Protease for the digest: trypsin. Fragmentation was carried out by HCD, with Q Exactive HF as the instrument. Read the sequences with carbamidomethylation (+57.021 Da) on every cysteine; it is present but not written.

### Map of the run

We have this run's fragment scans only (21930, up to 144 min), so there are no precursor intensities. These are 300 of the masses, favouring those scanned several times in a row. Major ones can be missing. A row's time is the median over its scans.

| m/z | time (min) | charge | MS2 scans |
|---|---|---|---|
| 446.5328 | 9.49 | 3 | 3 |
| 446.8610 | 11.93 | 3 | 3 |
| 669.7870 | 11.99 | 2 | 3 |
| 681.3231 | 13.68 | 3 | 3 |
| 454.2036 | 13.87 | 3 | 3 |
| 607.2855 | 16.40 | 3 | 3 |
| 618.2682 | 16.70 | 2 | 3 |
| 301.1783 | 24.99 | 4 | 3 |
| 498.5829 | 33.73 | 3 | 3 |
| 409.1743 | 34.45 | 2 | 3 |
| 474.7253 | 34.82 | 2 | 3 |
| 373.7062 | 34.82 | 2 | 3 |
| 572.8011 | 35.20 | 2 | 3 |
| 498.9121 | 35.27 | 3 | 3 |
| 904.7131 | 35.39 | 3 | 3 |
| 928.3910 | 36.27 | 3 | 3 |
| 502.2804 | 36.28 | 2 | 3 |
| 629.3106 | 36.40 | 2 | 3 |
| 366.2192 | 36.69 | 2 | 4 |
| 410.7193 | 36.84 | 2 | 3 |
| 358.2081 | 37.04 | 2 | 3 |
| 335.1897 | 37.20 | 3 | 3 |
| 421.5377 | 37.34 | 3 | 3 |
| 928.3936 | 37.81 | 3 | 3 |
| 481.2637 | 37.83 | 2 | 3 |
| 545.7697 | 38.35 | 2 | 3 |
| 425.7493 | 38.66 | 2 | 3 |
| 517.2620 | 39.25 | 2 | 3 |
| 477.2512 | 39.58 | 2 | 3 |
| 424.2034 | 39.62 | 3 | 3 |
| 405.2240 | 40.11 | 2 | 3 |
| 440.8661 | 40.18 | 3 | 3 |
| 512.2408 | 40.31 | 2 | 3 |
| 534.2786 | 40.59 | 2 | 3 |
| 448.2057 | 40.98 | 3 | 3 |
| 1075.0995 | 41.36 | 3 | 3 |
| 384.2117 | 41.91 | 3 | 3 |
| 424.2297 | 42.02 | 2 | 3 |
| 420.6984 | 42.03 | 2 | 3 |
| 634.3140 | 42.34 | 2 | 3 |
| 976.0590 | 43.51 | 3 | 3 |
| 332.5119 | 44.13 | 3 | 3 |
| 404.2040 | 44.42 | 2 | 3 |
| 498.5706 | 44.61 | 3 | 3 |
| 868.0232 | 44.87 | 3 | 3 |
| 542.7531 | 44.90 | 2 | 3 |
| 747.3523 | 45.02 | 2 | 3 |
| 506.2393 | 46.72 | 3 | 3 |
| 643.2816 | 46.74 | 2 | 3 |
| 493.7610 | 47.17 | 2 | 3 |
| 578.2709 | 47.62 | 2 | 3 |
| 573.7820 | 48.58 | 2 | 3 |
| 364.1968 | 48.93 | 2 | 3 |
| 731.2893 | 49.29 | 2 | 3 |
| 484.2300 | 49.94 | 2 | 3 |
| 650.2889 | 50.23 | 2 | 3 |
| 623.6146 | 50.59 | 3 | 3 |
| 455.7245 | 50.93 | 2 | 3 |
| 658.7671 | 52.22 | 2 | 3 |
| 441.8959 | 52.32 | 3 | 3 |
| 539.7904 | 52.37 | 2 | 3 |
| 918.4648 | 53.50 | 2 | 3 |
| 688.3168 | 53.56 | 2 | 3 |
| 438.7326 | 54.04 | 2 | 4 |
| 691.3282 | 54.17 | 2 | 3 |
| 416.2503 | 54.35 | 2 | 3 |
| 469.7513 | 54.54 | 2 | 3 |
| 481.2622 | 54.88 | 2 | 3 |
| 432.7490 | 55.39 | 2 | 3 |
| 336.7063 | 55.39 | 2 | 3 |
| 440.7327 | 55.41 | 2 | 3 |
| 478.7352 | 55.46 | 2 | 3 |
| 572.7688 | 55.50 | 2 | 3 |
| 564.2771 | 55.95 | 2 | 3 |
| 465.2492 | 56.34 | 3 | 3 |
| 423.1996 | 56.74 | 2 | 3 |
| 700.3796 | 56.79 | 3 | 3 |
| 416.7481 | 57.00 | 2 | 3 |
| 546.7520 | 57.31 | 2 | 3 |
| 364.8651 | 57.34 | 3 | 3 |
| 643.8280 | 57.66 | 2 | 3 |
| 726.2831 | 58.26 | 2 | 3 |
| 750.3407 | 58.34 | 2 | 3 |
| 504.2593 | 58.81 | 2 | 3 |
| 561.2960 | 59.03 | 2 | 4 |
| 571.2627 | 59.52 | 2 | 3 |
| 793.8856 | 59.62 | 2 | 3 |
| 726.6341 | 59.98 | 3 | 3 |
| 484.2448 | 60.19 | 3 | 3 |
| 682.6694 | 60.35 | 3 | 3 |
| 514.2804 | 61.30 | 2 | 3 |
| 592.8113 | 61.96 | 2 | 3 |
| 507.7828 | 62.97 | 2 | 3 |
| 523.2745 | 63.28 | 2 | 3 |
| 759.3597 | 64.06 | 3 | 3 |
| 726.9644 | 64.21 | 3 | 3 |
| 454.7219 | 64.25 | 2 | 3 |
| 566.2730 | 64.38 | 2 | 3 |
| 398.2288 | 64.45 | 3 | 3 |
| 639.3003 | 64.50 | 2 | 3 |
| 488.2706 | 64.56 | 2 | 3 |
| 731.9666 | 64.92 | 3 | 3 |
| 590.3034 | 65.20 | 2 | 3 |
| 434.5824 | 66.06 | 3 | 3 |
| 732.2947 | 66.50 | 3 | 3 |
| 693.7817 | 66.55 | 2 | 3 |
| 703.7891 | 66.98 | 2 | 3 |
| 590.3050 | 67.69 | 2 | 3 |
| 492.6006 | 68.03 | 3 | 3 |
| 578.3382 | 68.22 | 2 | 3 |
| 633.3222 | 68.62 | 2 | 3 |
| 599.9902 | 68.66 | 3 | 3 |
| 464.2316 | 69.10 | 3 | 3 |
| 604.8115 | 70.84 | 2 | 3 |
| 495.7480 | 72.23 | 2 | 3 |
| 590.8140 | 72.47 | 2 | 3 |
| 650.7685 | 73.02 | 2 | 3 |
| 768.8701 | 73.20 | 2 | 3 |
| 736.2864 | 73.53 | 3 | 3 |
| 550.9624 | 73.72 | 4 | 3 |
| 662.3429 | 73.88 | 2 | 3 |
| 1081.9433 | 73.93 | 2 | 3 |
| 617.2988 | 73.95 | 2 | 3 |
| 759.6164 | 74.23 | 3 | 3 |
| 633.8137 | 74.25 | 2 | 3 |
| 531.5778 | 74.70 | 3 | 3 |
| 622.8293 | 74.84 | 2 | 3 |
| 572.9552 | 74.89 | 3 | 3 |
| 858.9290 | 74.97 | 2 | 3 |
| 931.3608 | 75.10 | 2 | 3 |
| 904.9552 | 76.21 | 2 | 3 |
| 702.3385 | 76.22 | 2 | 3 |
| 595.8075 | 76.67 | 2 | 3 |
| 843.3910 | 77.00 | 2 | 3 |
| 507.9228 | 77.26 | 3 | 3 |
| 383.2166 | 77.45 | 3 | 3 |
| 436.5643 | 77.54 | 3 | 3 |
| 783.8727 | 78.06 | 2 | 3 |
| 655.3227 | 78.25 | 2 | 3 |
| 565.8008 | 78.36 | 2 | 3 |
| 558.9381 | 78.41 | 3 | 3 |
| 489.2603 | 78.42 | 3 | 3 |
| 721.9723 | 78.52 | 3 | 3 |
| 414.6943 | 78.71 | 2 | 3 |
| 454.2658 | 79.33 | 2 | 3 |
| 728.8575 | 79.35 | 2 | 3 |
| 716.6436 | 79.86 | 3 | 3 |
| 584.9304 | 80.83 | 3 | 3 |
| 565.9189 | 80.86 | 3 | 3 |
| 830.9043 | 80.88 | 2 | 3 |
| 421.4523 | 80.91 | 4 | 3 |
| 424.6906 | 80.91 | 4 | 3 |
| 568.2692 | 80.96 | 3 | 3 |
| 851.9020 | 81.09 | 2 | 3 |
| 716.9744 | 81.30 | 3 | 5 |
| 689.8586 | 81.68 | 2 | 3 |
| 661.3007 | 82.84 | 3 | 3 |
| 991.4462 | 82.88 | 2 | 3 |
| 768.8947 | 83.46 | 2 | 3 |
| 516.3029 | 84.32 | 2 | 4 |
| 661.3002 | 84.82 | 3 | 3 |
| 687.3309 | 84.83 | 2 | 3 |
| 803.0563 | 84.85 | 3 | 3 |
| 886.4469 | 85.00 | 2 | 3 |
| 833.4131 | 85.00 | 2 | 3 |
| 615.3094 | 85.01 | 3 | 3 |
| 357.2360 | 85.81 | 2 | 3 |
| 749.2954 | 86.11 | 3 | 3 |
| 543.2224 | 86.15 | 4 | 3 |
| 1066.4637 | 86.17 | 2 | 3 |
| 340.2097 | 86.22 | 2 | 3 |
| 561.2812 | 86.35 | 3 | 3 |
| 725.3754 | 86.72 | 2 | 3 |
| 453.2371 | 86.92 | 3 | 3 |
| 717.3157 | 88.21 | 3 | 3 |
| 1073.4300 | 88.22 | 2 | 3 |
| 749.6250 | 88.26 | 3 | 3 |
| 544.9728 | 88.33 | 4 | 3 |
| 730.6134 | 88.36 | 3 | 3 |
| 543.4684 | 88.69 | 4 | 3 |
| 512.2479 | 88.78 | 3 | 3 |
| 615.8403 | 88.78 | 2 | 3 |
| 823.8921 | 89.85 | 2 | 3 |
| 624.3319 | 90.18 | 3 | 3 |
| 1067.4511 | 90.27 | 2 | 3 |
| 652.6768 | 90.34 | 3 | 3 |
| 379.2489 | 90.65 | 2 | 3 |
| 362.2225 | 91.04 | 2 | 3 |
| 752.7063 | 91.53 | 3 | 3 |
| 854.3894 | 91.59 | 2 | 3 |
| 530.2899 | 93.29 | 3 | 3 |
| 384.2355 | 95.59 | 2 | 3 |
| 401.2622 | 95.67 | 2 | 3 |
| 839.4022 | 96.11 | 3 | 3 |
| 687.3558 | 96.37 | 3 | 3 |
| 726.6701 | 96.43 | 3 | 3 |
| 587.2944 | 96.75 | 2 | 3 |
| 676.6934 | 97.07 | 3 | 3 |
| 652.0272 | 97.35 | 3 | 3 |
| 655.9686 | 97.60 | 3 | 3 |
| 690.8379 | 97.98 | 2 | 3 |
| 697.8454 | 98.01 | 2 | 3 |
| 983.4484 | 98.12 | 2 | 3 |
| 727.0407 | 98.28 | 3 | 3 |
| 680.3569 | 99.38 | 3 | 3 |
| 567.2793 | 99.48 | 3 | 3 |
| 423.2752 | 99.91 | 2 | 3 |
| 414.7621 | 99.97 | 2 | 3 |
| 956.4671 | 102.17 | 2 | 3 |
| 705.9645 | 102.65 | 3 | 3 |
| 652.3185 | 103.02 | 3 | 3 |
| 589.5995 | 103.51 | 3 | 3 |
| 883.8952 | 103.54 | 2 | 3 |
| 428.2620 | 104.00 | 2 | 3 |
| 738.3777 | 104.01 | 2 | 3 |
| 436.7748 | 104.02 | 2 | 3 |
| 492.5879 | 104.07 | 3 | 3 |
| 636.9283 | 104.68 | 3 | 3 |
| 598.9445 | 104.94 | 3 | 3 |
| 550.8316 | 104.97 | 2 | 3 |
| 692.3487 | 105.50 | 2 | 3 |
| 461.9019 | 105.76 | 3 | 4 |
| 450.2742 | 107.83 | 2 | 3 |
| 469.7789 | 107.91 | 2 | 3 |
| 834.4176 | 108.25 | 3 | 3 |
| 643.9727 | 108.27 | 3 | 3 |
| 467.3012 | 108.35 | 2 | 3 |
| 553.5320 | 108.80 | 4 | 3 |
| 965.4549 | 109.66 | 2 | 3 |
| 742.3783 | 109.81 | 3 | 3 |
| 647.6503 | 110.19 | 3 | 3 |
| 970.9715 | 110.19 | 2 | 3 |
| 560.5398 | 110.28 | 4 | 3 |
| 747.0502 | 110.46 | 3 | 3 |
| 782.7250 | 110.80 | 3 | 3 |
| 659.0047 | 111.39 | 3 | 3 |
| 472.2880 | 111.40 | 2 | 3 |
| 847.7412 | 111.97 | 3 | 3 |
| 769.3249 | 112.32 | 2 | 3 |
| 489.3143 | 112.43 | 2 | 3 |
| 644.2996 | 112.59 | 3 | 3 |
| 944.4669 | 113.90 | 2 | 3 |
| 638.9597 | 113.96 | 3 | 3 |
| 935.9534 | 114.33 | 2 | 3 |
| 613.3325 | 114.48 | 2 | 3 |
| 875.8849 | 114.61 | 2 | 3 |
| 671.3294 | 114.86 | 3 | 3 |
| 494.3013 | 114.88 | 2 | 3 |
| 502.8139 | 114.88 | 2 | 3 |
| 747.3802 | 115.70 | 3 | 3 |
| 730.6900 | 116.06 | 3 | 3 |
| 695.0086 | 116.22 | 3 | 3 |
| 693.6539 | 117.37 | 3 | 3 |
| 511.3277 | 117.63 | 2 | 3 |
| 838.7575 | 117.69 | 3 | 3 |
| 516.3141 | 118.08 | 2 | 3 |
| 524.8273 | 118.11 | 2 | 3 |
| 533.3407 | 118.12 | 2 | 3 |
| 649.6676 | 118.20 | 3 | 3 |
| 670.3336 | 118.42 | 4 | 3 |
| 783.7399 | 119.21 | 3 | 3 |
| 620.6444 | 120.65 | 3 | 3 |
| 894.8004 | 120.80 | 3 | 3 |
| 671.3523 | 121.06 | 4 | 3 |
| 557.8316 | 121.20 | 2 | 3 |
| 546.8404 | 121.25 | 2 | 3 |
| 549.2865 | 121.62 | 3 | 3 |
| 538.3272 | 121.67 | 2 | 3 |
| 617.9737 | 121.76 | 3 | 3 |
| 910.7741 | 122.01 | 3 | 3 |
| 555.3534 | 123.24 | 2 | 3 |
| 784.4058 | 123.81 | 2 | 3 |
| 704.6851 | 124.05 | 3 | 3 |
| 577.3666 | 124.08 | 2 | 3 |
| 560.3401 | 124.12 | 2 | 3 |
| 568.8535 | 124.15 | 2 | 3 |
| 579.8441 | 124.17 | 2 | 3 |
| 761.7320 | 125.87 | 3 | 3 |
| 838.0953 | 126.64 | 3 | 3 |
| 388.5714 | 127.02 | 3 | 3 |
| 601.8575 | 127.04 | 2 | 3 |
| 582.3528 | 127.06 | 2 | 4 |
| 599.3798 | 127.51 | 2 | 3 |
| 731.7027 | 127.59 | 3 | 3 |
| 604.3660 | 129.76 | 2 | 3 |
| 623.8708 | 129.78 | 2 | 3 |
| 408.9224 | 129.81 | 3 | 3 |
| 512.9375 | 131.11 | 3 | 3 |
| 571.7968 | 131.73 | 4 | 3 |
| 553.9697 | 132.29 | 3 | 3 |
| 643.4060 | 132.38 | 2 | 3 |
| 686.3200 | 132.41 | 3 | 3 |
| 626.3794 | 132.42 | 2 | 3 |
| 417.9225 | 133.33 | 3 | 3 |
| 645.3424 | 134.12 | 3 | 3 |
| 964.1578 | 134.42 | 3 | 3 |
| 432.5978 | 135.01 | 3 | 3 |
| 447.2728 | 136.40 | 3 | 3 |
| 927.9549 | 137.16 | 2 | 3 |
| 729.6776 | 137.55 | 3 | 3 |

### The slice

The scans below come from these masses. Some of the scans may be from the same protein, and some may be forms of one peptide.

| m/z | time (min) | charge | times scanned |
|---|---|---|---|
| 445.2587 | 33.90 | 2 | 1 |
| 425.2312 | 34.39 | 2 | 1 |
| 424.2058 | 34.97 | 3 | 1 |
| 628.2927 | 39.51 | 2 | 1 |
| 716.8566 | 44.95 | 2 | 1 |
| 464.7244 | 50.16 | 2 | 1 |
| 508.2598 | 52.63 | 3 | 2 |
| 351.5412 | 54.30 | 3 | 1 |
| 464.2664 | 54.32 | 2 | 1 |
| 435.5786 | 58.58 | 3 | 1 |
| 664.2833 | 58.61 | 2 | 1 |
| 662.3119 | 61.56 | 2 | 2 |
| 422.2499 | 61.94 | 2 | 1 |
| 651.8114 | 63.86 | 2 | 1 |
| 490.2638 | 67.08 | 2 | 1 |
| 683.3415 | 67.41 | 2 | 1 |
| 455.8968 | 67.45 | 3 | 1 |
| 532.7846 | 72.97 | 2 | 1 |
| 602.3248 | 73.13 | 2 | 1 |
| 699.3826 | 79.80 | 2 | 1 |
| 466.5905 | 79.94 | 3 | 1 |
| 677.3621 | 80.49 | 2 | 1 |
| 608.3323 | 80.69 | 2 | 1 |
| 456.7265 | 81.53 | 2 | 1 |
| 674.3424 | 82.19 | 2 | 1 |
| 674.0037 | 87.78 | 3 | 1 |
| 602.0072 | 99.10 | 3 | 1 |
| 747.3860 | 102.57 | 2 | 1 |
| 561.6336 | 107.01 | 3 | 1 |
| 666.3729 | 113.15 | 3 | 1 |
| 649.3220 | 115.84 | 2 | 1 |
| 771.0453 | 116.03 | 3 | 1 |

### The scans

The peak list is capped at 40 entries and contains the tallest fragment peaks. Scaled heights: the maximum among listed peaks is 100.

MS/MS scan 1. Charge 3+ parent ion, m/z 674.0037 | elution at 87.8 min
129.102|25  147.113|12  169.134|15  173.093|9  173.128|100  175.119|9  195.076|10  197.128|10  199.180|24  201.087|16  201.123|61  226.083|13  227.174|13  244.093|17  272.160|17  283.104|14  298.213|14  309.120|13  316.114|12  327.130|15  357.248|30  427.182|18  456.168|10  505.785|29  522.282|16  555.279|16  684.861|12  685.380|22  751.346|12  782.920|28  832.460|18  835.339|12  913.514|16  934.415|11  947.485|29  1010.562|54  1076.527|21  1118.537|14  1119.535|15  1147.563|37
Ranking: no reliable match

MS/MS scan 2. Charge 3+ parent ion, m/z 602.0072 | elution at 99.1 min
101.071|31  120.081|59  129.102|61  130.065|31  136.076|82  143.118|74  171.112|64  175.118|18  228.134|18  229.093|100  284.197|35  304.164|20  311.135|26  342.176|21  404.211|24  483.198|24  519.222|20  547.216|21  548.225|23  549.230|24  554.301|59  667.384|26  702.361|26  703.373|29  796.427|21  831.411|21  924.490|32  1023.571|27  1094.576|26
Ranking:
#1 VAIVQQAAVQELHIER	very strong
Ions assigned: 143.118 [a2], 171.112 [b2], 554.301 [y4], 284.197 [b3], 924.490 [y7], 101.071 [imm(Q)], 1023.571 [y8], 1094.576 [y9], 667.384 [y5], 702.361 [y12-H2O^2+], 796.427 [y6], 304.164 [y2], 228.134 [int. VQ], 175.118 [y1]

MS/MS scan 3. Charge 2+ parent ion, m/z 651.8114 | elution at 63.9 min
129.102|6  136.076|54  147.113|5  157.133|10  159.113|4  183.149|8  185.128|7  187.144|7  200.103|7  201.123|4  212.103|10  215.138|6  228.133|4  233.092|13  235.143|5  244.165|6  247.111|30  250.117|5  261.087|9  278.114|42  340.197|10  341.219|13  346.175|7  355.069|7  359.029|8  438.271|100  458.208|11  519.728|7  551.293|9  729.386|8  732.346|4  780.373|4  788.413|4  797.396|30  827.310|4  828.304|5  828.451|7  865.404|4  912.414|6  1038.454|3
Ranking:
#1 YNLDPNKPNPM	very strong
Ions assigned: 136.076 [imm(Y)], 278.114 [b2], 247.111 [y2], 797.396 [y7], 458.208 [y4], 340.197 [int. PNK], 261.087 [b2-NH3], 551.293 [int. PNKPN], 912.414 [y8], 250.117 [a2], 780.373 [y7-NH3]

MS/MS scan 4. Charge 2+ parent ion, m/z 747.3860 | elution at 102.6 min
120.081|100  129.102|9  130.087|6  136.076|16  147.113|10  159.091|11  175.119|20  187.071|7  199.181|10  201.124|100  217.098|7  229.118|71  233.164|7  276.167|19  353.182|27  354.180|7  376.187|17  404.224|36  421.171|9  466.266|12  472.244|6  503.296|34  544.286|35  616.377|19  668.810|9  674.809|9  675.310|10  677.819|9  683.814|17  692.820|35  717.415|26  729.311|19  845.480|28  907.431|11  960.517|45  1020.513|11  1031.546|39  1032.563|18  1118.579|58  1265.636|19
Ranking:
#1 DLFSADQTLVQTR	very strong
Ions assigned: 201.124 [a2], 120.081 [imm(F)], 229.118 [b2], 1118.579 [y10], 960.517 [y8], 1031.546 [y9], 404.224 [y3], 503.296 [y4], 845.480 [y7], 175.119 [y1], 616.377 [y5], 276.167 [y2], 376.187 [b3], 421.171 [int. FSAD], 187.071 [int. AD], 472.244 [y8-NH3^2+]

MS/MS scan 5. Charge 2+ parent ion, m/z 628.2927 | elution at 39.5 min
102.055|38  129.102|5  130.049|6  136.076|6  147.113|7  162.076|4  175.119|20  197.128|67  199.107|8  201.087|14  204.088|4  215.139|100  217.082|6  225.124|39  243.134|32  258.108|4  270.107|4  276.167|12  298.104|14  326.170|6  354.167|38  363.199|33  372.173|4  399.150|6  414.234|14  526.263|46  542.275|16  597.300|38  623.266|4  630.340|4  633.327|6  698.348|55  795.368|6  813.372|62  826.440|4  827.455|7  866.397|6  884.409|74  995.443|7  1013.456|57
Ranking:
#1 ELEADTAYSTR	very strong
Ions assigned: 215.139 [a2], 884.409 [y8], 813.372 [y7], 1013.456 [y9], 698.348 [y6], 526.263 [y4], 225.124 [b2-H2O], 354.167 [b3-H2O], 102.055 [a1], 597.300 [y5], 363.199 [y3], 243.134 [b2], 175.119 [y1], 201.087 [int. EA], 276.167 [y2], 995.443 [y9-H2O], 795.368 [y7-H2O], 866.397 [y8-H2O], 136.076 [imm(Y)], 217.082 [int. DT], 372.173 [b3]

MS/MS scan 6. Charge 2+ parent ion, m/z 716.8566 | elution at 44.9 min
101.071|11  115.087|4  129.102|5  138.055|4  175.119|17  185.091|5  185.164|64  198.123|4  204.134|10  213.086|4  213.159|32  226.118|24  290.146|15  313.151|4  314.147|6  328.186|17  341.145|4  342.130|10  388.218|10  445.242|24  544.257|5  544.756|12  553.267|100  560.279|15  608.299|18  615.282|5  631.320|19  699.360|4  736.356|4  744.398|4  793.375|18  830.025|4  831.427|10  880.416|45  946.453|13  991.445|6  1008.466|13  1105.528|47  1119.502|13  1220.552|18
Ranking:
#1 VLDPQSGQYGPSGK	very strong
Ions assigned: 553.267 [y11^2+], 185.164 [a2], 1105.528 [y11], 880.416 [y9], 213.159 [b2], 226.118 [int. PQ], 445.242 [y5], 793.375 [y8], 1220.552 [y12], 608.299 [y6], 328.186 [b3], 1008.466 [y10], 544.756 [y11-NH3^2+], 101.071 [imm(Q)], 388.218 [y4], 204.134 [y2], 991.445 [y10-NH3], 185.091 [int. PS], 129.102 [y1-H2O], 544.257 [y11-H2O^2+], 341.145 [int. DPQ], 313.151 [int. PQS], 736.356 [y7], 198.123 [int. PQ-CO], 213.086 [int. DP]

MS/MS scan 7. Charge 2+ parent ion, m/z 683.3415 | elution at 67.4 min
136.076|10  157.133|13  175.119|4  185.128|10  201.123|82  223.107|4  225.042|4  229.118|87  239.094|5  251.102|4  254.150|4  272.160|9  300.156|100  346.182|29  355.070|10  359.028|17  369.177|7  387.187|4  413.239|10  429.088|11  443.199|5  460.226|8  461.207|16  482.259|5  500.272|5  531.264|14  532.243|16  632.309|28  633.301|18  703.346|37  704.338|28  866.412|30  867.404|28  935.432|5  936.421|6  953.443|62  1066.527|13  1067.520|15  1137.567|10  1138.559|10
Ranking:
#1 DIALSYATANGGGR	very strong
Ions assigned: 300.156 [b3], 229.118 [b2], 201.123 [a2], 953.443 [y10], 703.346 [y8], 866.412 [y9], 346.182 [y4], 632.309 [y7], 531.264 [y6], 1066.527 [y11], 157.133 [int. IA-CO], 185.128 [int. IA], 413.239 [b4], 136.076 [imm(Y)], 1137.567 [y12], 272.160 [a3], 460.226 [y5], 936.421 [y10-NH3], 482.259 [b5-H2O], 443.199 [y5-NH3], 500.272 [b5], 935.432 [y10-H2O], 175.119 [y1], 251.102 [int. SY], 223.107 [int. SY-CO]

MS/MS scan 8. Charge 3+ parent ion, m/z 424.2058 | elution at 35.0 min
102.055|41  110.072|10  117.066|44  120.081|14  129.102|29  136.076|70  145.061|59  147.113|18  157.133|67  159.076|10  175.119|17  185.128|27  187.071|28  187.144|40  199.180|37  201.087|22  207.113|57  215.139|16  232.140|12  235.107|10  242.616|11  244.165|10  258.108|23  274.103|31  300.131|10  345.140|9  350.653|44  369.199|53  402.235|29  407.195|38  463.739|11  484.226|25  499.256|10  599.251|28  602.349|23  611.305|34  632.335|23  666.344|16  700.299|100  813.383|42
Ranking:
#1 SGEALITDDHGR	very strong
Ions assigned: 700.299 [y6], 157.133 [int. AL-CO], 145.061 [b2], 369.199 [y3], 350.653 [y6^2+], 117.066 [a2], 813.383 [y7], 102.055 [imm(E)], 187.144 [int. IT-CO], 407.195 [y7^2+], 274.103 [b3], 599.251 [y5], 187.071 [int. GE], 185.128 [int. AL], 484.226 [y4], 258.108 [int. GEA], 201.087 [int. EA], 175.119 [y1], 215.139 [int. IT], 232.140 [y2], 463.739 [y8^2+], 242.616 [y4^2+], 159.076 [int. GE-CO], 499.256 [y9^2+], 300.131 [y5^2+], 110.072 [imm(H)], 345.140 [b4]

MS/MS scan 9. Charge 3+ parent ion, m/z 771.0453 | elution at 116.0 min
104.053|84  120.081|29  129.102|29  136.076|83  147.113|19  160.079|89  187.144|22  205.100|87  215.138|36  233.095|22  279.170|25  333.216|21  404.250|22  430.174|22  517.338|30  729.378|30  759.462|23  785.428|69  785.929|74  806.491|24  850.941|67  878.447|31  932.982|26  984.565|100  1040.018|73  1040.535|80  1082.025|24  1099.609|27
Ranking:
#1 MTNTYMLGGDKDPQEIIASVK	very strong
Ions assigned: 984.565 [y9], 205.100 [a2], 104.053 [imm(M)], 136.076 [imm(Y)], 785.929 [y15^2+ isotope], 1040.018 [y19^2+], 785.428 [y15^2+], 850.941 [y16^2+], 517.338 [y5], 129.102 [y1-H2O], 1099.609 [y10], 1082.025 [y20-NH3^2+], 759.462 [y7], 404.250 [y4], 233.095 [b2], 430.174 [b4-H2O], 333.216 [y3], 147.113 [y1]

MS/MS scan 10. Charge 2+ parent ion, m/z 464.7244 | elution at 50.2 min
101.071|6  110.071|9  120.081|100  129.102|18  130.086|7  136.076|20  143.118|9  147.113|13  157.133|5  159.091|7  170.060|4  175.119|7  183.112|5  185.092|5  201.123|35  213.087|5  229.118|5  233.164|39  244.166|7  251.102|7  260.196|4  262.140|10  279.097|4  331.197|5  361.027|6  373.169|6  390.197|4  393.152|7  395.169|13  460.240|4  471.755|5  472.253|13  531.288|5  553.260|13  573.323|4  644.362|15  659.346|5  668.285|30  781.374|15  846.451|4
Ranking:
#1 FLDYQDK	very strong
Ions assigned: 120.081 [imm(F)], 233.164 [a2], 201.123 [int. LD-CO], 668.285 [y5], 136.076 [imm(Y)], 129.102 [y1-H2O], 781.374 [y6], 147.113 [y1], 553.260 [y4], 262.140 [y2], 130.086 [y1-NH3], 251.102 [int. DY-CO], 373.169 [y3-NH3], 101.071 [imm(Q)], 229.118 [int. LD], 279.097 [int. DY], 390.197 [y3]

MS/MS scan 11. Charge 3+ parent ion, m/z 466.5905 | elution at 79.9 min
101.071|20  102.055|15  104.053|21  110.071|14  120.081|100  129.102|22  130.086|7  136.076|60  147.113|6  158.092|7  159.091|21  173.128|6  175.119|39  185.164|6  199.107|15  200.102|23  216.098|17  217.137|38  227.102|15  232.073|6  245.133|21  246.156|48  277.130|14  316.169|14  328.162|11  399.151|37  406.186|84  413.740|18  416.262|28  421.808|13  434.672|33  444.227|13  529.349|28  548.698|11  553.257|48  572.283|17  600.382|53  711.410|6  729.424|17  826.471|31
Ranking:
#1 MLAQQPEAIQLR	very strong
Ions assigned: 600.382 [y5], 175.119 [y1], 217.137 [a2], 826.471 [y7], 416.262 [y3], 529.349 [y4], 245.133 [b2], 104.053 [imm(M)], 101.071 [imm(Q)], 413.740 [y7^2+], 572.283 [b5], 729.424 [y6], 102.055 [imm(E)], 316.169 [b3], 444.227 [b4], 328.162 [int. AQQ], 158.092 [y1-NH3], 711.410 [y6-H2O]

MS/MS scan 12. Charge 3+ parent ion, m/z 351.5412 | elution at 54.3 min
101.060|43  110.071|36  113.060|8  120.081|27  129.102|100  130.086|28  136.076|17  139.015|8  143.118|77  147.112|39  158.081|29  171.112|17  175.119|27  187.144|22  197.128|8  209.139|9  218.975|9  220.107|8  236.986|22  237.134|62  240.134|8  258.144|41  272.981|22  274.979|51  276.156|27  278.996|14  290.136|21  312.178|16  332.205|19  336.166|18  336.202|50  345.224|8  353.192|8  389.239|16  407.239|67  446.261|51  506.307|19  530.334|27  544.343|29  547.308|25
Ranking:
#1 VHVAVTGIEK	very strong
Ions assigned: 129.102 [y1-H2O], 143.118 [int. VA-CO], 407.239 [b4], 237.134 [b2], 446.261 [y4], 336.202 [b3], 258.144 [y2-H2O], 147.112 [y1], 110.071 [imm(H)], 130.086 [y1-NH3], 276.156 [y2], 547.308 [y5], 506.307 [b5], 171.112 [int. VA], 389.239 [y3], 209.139 [a2]

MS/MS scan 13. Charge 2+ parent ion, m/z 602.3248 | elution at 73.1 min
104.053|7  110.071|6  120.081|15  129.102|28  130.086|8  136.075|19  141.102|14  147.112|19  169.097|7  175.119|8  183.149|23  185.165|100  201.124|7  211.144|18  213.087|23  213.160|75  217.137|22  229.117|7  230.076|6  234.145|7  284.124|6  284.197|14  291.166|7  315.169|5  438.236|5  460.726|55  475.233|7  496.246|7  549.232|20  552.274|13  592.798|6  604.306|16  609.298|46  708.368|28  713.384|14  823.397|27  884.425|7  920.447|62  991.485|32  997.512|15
Ranking:
#1 VIAPDVGGGFGSK	very strong
Ions assigned: 185.165 [a2], 213.160 [b2], 920.447 [y10], 460.726 [y10^2+], 609.298 [y7], 991.485 [y11], 708.368 [y8], 129.102 [y1-H2O], 823.397 [y9], 213.087 [int. PD], 147.112 [y1], 120.081 [imm(F)], 284.197 [b3], 141.102 [int. AP-CO], 552.274 [y6], 130.086 [y1-NH3], 169.097 [int. AP], 496.246 [y11^2+], 291.166 [y3], 234.145 [y2], 284.124 [int. APD], 438.236 [y4]

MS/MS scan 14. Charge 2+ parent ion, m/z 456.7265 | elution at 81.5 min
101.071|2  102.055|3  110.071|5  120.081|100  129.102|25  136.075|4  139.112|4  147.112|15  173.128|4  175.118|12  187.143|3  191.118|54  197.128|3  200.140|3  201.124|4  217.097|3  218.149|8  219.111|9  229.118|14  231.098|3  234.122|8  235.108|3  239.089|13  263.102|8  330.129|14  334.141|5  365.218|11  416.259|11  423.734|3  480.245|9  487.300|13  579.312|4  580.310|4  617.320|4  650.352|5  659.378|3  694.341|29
Ranking:
#1 AFDVDFAK	very strong
Ions assigned: 120.081 [imm(F)], 191.118 [a2], 694.341 [y6], 129.102 [y1-H2O], 147.112 [y1], 330.129 [int. DVD], 365.218 [y3], 219.111 [b2], 480.245 [y4], 263.102 [int. FD], 218.149 [y2], 334.141 [b3], 201.124 [y2-NH3], 579.312 [y5], 235.108 [int. FD-CO], 200.140 [y2-H2O]

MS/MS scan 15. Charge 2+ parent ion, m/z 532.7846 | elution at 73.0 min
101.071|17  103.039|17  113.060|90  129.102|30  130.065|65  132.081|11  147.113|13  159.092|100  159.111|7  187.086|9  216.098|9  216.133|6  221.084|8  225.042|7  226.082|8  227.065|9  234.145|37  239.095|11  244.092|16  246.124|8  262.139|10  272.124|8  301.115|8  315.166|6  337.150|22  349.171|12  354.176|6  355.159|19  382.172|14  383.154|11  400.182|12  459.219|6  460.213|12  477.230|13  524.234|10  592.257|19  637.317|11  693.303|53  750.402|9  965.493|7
Ranking:
#1 VSQILFDDK	strong
Ions assigned: 129.102 [y1-H2O], 101.071 [imm(Q)], 147.113 [y1], 637.317 [y5], 524.234 [y4], 262.139 [y2], 750.402 [y6], 965.493 [y8], 159.111 [a2], 315.166 [b3]

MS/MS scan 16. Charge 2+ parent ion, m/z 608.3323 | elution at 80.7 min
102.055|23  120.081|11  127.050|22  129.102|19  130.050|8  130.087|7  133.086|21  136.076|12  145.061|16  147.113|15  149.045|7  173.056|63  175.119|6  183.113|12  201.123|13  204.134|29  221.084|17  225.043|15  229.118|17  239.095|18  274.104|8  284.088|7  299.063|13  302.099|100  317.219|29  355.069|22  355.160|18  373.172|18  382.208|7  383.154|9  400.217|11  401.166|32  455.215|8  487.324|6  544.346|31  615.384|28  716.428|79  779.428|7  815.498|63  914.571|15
Ranking:
#1 GDEVVTAGGILGK	very strong
Ions assigned: 302.099 [b3], 716.428 [y8], 815.498 [y9], 173.056 [b2], 401.166 [b4], 544.346 [y6], 317.219 [y3], 204.134 [y2], 615.384 [y7], 102.055 [imm(E)], 129.102 [y1-H2O], 373.172 [a4], 229.118 [int. EV], 145.061 [a2], 147.113 [y1], 914.571 [y10], 201.123 [int. VT], 183.113 [int. VT-H2O], 383.154 [b4-H2O], 274.104 [a3], 130.087 [y1-NH3], 284.088 [b3-H2O], 487.324 [y5]

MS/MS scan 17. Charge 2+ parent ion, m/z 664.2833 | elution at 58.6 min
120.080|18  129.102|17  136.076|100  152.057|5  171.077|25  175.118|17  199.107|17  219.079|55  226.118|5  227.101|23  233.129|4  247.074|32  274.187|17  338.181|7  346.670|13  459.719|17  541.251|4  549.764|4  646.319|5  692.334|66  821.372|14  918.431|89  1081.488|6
Ranking:
#1 DMYPEPQEYR	very strong
Ions assigned: 136.076 [imm(Y)], 918.431 [y7], 692.334 [y5], 219.079 [a2], 247.074 [b2], 227.101 [int. PE], 459.719 [y7^2+], 175.118 [y1], 199.107 [int. PE-CO], 821.372 [y6], 346.670 [y5^2+], 338.181 [y2], 1081.488 [y8], 226.118 [int. PQ], 541.251 [y8^2+]

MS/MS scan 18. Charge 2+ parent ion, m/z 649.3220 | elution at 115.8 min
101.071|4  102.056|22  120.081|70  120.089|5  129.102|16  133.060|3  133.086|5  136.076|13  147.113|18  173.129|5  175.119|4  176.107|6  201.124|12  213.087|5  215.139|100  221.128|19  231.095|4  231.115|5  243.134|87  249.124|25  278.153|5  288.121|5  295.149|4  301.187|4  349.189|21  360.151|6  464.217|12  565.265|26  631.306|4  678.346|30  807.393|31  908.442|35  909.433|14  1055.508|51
Ranking:
#1 LEFTELTDAMK	very strong
Ions assigned: 215.139 [a2], 243.134 [b2], 120.081 [imm(F)], 1055.508 [y9], 908.442 [y8], 807.393 [y7], 678.346 [y6], 565.265 [y5], 249.124 [int. FT], 102.056 [imm(E)], 349.189 [y3], 221.128 [int. FT-CO], 147.113 [y1], 129.102 [y1-H2O], 464.217 [y4], 278.153 [y2], 288.121 [int. TDA]

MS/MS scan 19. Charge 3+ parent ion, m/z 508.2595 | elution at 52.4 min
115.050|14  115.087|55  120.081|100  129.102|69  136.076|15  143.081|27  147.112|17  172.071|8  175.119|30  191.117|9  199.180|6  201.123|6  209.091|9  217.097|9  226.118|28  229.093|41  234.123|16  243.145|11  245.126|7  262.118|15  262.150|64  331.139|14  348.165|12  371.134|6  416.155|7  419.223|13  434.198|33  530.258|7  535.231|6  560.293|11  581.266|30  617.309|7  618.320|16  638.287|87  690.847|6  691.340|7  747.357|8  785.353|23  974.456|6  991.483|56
Ranking:
#1 AAFNKPFEAQTGNK	very strong
Ions assigned: 120.081 [imm(F)], 129.102 [y1-H2O], 991.483 [y9], 115.087 [a2], 143.081 [b2], 147.112 [y1], 618.320 [y6], 234.123 [int. FN-CO], 262.118 [int. FN], 419.223 [y4], 560.293 [y10^2+], 243.145 [y2-H2O], 747.357 [y7], 172.071 [int. GN], 617.309 [y11^2+], 245.126 [int. PF], 530.258 [y5-NH3], 690.847 [y12^2+], 974.456 [y9-NH3]
Apparently also in the isolation window: GGNFGFGDSR/2 at m/z 507.23, with 115.050 [b2], 175.119 [y1], 229.093 [b3], 262.150 [y2], 434.198 [y4], 581.266 [y5], 638.287 [y6], 785.353 [y7]

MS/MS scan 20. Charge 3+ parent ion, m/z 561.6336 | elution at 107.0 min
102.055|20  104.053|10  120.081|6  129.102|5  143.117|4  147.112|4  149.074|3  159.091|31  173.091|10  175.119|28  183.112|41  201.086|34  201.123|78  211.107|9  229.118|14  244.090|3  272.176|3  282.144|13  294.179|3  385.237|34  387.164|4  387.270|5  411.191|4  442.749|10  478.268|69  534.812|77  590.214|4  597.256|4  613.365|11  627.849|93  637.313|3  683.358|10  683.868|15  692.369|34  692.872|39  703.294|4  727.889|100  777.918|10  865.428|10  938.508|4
Ranking:
#1 EVAEWLAERPEVVR	very strong
Ions assigned: 727.889 [y12^2+], 627.849 [y10^2+], 201.123 [a2], 534.812 [y9^2+], 478.268 [y8^2+], 692.872 [y11^2+ isotope], 692.369 [y11^2+], 201.086 [int. AE], 159.091 [imm(W)], 175.119 [y1], 102.055 [a1], 229.118 [b2], 282.144 [b3-H2O], 442.749 [y7^2+], 173.091 [int. AE-CO], 211.107 [b2-H2O], 938.508 [y8-NH3], 387.164 [int. AEW], 411.191 [b4-H2O]

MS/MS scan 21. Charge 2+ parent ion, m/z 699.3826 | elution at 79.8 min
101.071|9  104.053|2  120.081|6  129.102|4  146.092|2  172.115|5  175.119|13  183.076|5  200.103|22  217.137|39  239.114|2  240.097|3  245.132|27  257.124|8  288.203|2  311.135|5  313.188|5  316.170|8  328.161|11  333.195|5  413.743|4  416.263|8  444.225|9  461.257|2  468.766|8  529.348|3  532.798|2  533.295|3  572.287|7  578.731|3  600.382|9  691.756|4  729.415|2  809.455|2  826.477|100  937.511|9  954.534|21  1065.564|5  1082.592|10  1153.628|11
Same neutral mass as scan 11, at another charge and at about the same time. The peaks in common include scan 11's b5, y1, y3, y4, y5, y6, y7 and y7^2+.
Ranking:
#1 MLAQQPEAIQLR	very strong
Ions assigned: 826.477 [y7], 217.137 [a2], 245.132 [b2], 200.103 [int. AQ], 954.534 [y8], 175.119 [y1], 328.161 [int. AQQ], 1153.628 [y10], 1082.592 [y9], 101.071 [imm(Q)], 444.225 [b4], 600.382 [y5], 937.511 [y8-NH3], 316.170 [b3], 257.124 [int. QQ], 468.766 [y8-H2O^2+], 416.263 [y3], 572.287 [b5], 313.188 [int. LAQ], 1065.564 [y9-NH3], 413.743 [y7^2+], 533.295 [y9-NH3^2+], 529.348 [y4], 532.798 [y9-H2O^2+], 104.053 [imm(M)], 809.455 [y7-NH3], 729.415 [y6], 288.203 [y2]

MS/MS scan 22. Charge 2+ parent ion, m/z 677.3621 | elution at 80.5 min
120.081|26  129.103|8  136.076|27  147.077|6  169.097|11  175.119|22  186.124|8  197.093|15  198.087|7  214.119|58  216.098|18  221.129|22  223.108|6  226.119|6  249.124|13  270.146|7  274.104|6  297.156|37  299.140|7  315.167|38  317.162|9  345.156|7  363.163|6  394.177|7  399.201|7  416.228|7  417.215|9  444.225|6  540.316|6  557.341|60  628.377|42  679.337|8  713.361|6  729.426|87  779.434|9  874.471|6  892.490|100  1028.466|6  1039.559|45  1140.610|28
Ranking:
#1 VNTFYTAPTAIR	very strong
Ions assigned: 892.490 [y8], 729.426 [y7], 557.341 [y5], 214.119 [b2], 1039.559 [y9], 628.377 [y6], 315.167 [b3], 297.156 [b3-H2O], 1140.610 [y10], 136.076 [imm(Y)], 120.081 [imm(F)], 221.129 [int. TF-CO], 175.119 [y1], 216.098 [int. NT], 197.093 [b2-NH3], 249.124 [int. TF], 169.097 [int. AP], 186.124 [a2], 270.146 [int. TAP], 198.087 [int. NT-H2O], 874.471 [y8-H2O], 540.316 [y5-NH3], 444.225 [b4-H2O]

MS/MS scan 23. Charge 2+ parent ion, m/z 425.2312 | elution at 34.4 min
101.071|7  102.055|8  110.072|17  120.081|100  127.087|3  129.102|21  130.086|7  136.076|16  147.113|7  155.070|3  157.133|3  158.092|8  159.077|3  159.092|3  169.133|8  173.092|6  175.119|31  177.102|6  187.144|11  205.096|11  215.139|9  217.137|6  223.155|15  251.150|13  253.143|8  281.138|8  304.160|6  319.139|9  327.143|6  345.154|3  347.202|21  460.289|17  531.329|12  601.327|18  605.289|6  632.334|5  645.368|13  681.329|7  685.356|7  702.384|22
Ranking:
#1 FGNAIATR	very strong
Ions assigned: 120.081 [imm(F)], 175.119 [y1], 702.384 [y7], 347.202 [y3], 460.289 [y4], 645.368 [y6], 531.329 [y5], 205.096 [b2], 319.139 [b3], 158.092 [y1-NH3], 685.356 [y7-NH3], 177.102 [a2], 173.092 [int. AT]

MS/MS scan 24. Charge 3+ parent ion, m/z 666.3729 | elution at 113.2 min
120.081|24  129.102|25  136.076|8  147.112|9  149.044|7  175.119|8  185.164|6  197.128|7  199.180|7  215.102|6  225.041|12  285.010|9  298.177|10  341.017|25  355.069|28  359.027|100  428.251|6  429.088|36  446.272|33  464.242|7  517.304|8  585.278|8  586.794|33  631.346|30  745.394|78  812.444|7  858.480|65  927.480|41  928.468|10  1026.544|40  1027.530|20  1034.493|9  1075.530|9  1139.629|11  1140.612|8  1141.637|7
Ranking:
#1 VKAEVGEVDVLINNAGITR	very strong
Ions assigned: 745.394 [y7], 858.480 [y8], 927.480 [b9], 1026.544 [b10], 446.272 [y4], 631.346 [y6], 1139.629 [b11], 175.119 [y1], 517.304 [y5], 812.444 [b8], 464.242 [b9^2+], 215.102 [int. VD], 428.251 [b4]

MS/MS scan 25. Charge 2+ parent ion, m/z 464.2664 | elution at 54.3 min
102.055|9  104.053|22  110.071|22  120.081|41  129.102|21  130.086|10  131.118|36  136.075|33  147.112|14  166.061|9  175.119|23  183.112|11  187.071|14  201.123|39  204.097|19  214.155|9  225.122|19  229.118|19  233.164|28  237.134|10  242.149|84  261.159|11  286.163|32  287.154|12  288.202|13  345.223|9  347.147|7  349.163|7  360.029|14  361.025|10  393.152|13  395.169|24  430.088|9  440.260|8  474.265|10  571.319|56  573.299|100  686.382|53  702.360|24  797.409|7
Ranking:
#1 LQLPATER	strong
Ions assigned: 573.299 [y5], 242.149 [b2], 686.382 [y6], 175.119 [y1], 225.122 [b2-NH3], 287.154 [y5^2+], 214.155 [a2], 102.055 [imm(E)], 797.409 [y7-NH3]

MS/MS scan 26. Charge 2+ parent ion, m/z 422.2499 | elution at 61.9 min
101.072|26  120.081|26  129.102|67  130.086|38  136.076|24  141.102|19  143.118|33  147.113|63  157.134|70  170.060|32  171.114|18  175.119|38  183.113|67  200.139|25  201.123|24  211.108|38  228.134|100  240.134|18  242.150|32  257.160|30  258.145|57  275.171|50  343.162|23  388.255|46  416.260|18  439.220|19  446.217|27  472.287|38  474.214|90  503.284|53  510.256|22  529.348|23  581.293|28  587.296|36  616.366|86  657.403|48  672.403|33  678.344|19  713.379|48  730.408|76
Ranking:
#1 LNLDIQK	very strong
Ions assigned: 228.134 [b2], 616.366 [y5], 730.408 [y6], 129.102 [y1-H2O], 147.113 [y1], 258.145 [y2-NH3], 503.284 [y4], 275.171 [y2], 713.379 [y6-NH3], 388.255 [y3], 130.086 [y1-NH3], 211.108 [b2-NH3], 242.150 [int. IQ], 257.160 [y2-H2O], 101.072 [imm(Q)], 200.139 [a2], 343.162 [int. NLD], 439.220 [b4-NH3]

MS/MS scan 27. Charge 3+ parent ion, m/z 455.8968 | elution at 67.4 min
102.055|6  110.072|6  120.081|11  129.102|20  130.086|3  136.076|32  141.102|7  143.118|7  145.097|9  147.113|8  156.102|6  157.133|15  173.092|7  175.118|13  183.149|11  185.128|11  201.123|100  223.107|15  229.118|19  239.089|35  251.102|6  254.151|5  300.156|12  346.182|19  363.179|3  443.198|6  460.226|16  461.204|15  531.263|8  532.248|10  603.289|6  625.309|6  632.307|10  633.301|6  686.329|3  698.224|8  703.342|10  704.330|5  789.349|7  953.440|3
Same neutral mass as scan 7, at another charge and at about the same time. The peaks in common include scan 7's b3, y1, y4, y5, y6, y7, y8 and y10.
Ranking:
#1 DIALSYATANGGGR	very strong
Ions assigned: 201.123 [a2], 136.076 [imm(Y)], 346.182 [y4], 229.118 [b2], 460.226 [y5], 157.133 [int. IA-CO], 223.107 [int. SY-CO], 175.118 [y1], 300.156 [b3], 185.128 [int. IA], 632.307 [y7], 703.342 [y8], 145.097 [int. AT-CO], 531.263 [y6], 173.092 [int. AT], 443.198 [y5-NH3], 251.102 [int. SY], 953.440 [y10], 686.329 [y8-NH3]

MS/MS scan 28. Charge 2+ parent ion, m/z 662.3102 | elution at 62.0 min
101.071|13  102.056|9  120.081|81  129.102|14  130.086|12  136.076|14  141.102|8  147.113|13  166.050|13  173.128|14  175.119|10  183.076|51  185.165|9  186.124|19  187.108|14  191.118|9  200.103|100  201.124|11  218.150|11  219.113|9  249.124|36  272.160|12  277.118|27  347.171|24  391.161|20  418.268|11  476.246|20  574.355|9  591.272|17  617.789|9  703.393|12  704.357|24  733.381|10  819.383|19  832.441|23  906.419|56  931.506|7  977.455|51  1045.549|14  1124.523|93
Ranking:
#1 AQFASDLDEATR	very strong
Ions assigned: 200.103 [b2], 1124.523 [y10], 120.081 [imm(F)], 906.419 [y8], 977.455 [y9], 183.076 [b2-NH3], 704.357 [y6], 347.171 [b3], 476.246 [y4], 819.383 [y7], 591.272 [y5], 101.071 [imm(Q)], 175.119 [y1], 219.113 [int. FA], 191.118 [int. FA-CO], 617.789 [y11-H2O^2+], 102.056 [imm(E)]

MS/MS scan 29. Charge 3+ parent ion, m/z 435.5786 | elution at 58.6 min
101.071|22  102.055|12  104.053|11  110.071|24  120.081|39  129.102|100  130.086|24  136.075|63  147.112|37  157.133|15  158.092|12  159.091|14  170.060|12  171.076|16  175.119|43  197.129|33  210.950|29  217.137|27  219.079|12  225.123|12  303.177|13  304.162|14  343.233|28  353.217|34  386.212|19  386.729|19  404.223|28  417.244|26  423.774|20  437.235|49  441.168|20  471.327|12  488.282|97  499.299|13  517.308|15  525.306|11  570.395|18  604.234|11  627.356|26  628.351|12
Ranking:
#1 QGASDYIVKPVK	strong
Ions assigned: 129.102 [y1-H2O], 136.075 [imm(Y)], 147.112 [y1], 343.233 [y3], 130.086 [y1-NH3], 101.071 [a1], 441.168 [b5-H2O], 423.774 [y7^2+], 570.395 [y5], 471.327 [y4], 158.092 [a2], 604.234 [b6-H2O]

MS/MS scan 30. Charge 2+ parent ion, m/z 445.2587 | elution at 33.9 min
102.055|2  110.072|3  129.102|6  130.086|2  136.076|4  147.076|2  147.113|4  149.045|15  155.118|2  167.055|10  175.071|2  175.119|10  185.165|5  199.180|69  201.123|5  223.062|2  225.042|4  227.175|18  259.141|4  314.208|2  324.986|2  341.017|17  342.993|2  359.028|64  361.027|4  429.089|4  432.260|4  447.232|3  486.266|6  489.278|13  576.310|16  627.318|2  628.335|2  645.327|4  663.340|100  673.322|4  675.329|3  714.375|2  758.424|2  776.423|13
Ranking:
#1 LLSSGGVTR	very strong
Ions assigned: 663.340 [y7], 199.180 [a2], 227.175 [b2], 576.310 [y6], 776.423 [y8], 489.278 [y5], 175.119 [y1], 201.123 [int. LS], 432.260 [y4], 645.327 [y7-H2O], 259.141 [y2-NH3], 175.071 [int. SS], 147.076 [int. SS-CO], 314.208 [b3]

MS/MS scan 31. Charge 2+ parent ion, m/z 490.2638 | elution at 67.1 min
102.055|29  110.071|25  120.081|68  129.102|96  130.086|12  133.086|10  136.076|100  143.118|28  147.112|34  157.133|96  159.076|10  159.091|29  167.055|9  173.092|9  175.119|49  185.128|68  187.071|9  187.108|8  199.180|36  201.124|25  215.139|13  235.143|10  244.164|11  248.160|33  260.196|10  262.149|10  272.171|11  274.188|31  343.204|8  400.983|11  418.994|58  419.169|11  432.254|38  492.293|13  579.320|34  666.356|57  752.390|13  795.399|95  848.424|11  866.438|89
Ranking:
#1 IAESFGLSR	very strong
Ions assigned: 157.133 [a2], 795.399 [y7], 866.438 [y8], 120.081 [imm(F)], 185.128 [b2], 666.356 [y6], 175.119 [y1], 432.254 [y4], 579.320 [y5], 102.055 [imm(E)], 201.124 [int. LS], 848.424 [y8-H2O], 262.149 [y2]

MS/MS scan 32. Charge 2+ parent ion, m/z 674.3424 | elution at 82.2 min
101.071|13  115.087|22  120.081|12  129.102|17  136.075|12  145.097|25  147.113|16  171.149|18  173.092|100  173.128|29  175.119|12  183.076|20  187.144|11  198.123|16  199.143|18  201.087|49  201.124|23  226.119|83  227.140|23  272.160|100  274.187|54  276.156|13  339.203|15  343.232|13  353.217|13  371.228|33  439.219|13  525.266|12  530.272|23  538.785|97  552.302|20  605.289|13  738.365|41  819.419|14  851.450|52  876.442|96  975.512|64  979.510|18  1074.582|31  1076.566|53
Ranking:
#1 EAAPQIADLYEK	very strong
Ions assigned: 173.092 [a2], 538.785 [y9^2+], 226.119 [int. PQ], 1076.566 [y9], 851.450 [y7], 201.087 [b2], 738.365 [y6], 530.272 [y9-NH3^2+], 183.076 [b2-H2O], 552.302 [y4], 979.510 [y8], 129.102 [y1-H2O], 147.113 [y1], 198.123 [int. PQ-CO], 339.203 [int. PQI], 439.219 [y3], 276.156 [y2], 101.071 [imm(Q)], 525.266 [int. PQIAD], 136.075 [imm(Y)]

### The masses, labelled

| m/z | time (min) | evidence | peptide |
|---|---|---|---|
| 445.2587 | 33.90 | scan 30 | LLSSGGVTR |
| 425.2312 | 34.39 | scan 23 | FGNAIATR |
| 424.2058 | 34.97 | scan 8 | SGEALITDDHGR |
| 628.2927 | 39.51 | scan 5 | ELEADTAYSTR |
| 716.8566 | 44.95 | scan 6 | VLDPQSGQYGPSGK |
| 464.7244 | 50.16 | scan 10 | FLDYQDK |
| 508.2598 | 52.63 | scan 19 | AAFNKPFEAQTGNK |
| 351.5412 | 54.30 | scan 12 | VHVAVTGIEK |
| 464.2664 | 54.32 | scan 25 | LQLPATER |
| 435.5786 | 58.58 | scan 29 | QGASDYIVKPVK |
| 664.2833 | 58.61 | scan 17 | DMYPEPQEYR |
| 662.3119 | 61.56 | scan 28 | AQFASDLDEATR |
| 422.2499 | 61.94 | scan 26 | LNLDIQK |
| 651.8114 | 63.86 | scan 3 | YNLDPNKPNPM |
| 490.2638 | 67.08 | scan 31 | IAESFGLSR |
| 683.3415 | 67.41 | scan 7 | DIALSYATANGGGR |
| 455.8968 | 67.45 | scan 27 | DIALSYATANGGGR |
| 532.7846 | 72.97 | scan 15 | VSQILFDDK |
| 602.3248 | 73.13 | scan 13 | VIAPDVGGGFGSK |
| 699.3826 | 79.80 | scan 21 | MLAQQPEAIQLR |
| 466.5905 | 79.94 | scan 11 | MLAQQPEAIQLR |
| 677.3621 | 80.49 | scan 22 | VNTFYTAPTAIR |
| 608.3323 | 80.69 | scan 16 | GDEVVTAGGILGK |
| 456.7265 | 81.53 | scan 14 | AFDVDFAK |
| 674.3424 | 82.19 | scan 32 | EAAPQIADLYEK |
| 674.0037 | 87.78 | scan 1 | unknown |
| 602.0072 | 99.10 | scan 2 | VAIVQQAAVQELHIER |
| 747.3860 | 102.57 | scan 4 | DLFSADQTLVQTR |
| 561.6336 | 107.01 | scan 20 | EVAEWLAERPEVVR |
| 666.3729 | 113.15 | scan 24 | VKAEVGEVDVLINNAGITR |
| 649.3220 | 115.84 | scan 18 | LEFTELTDAMK |
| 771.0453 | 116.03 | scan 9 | MTNTYMLGGDKDPQEIIASVK |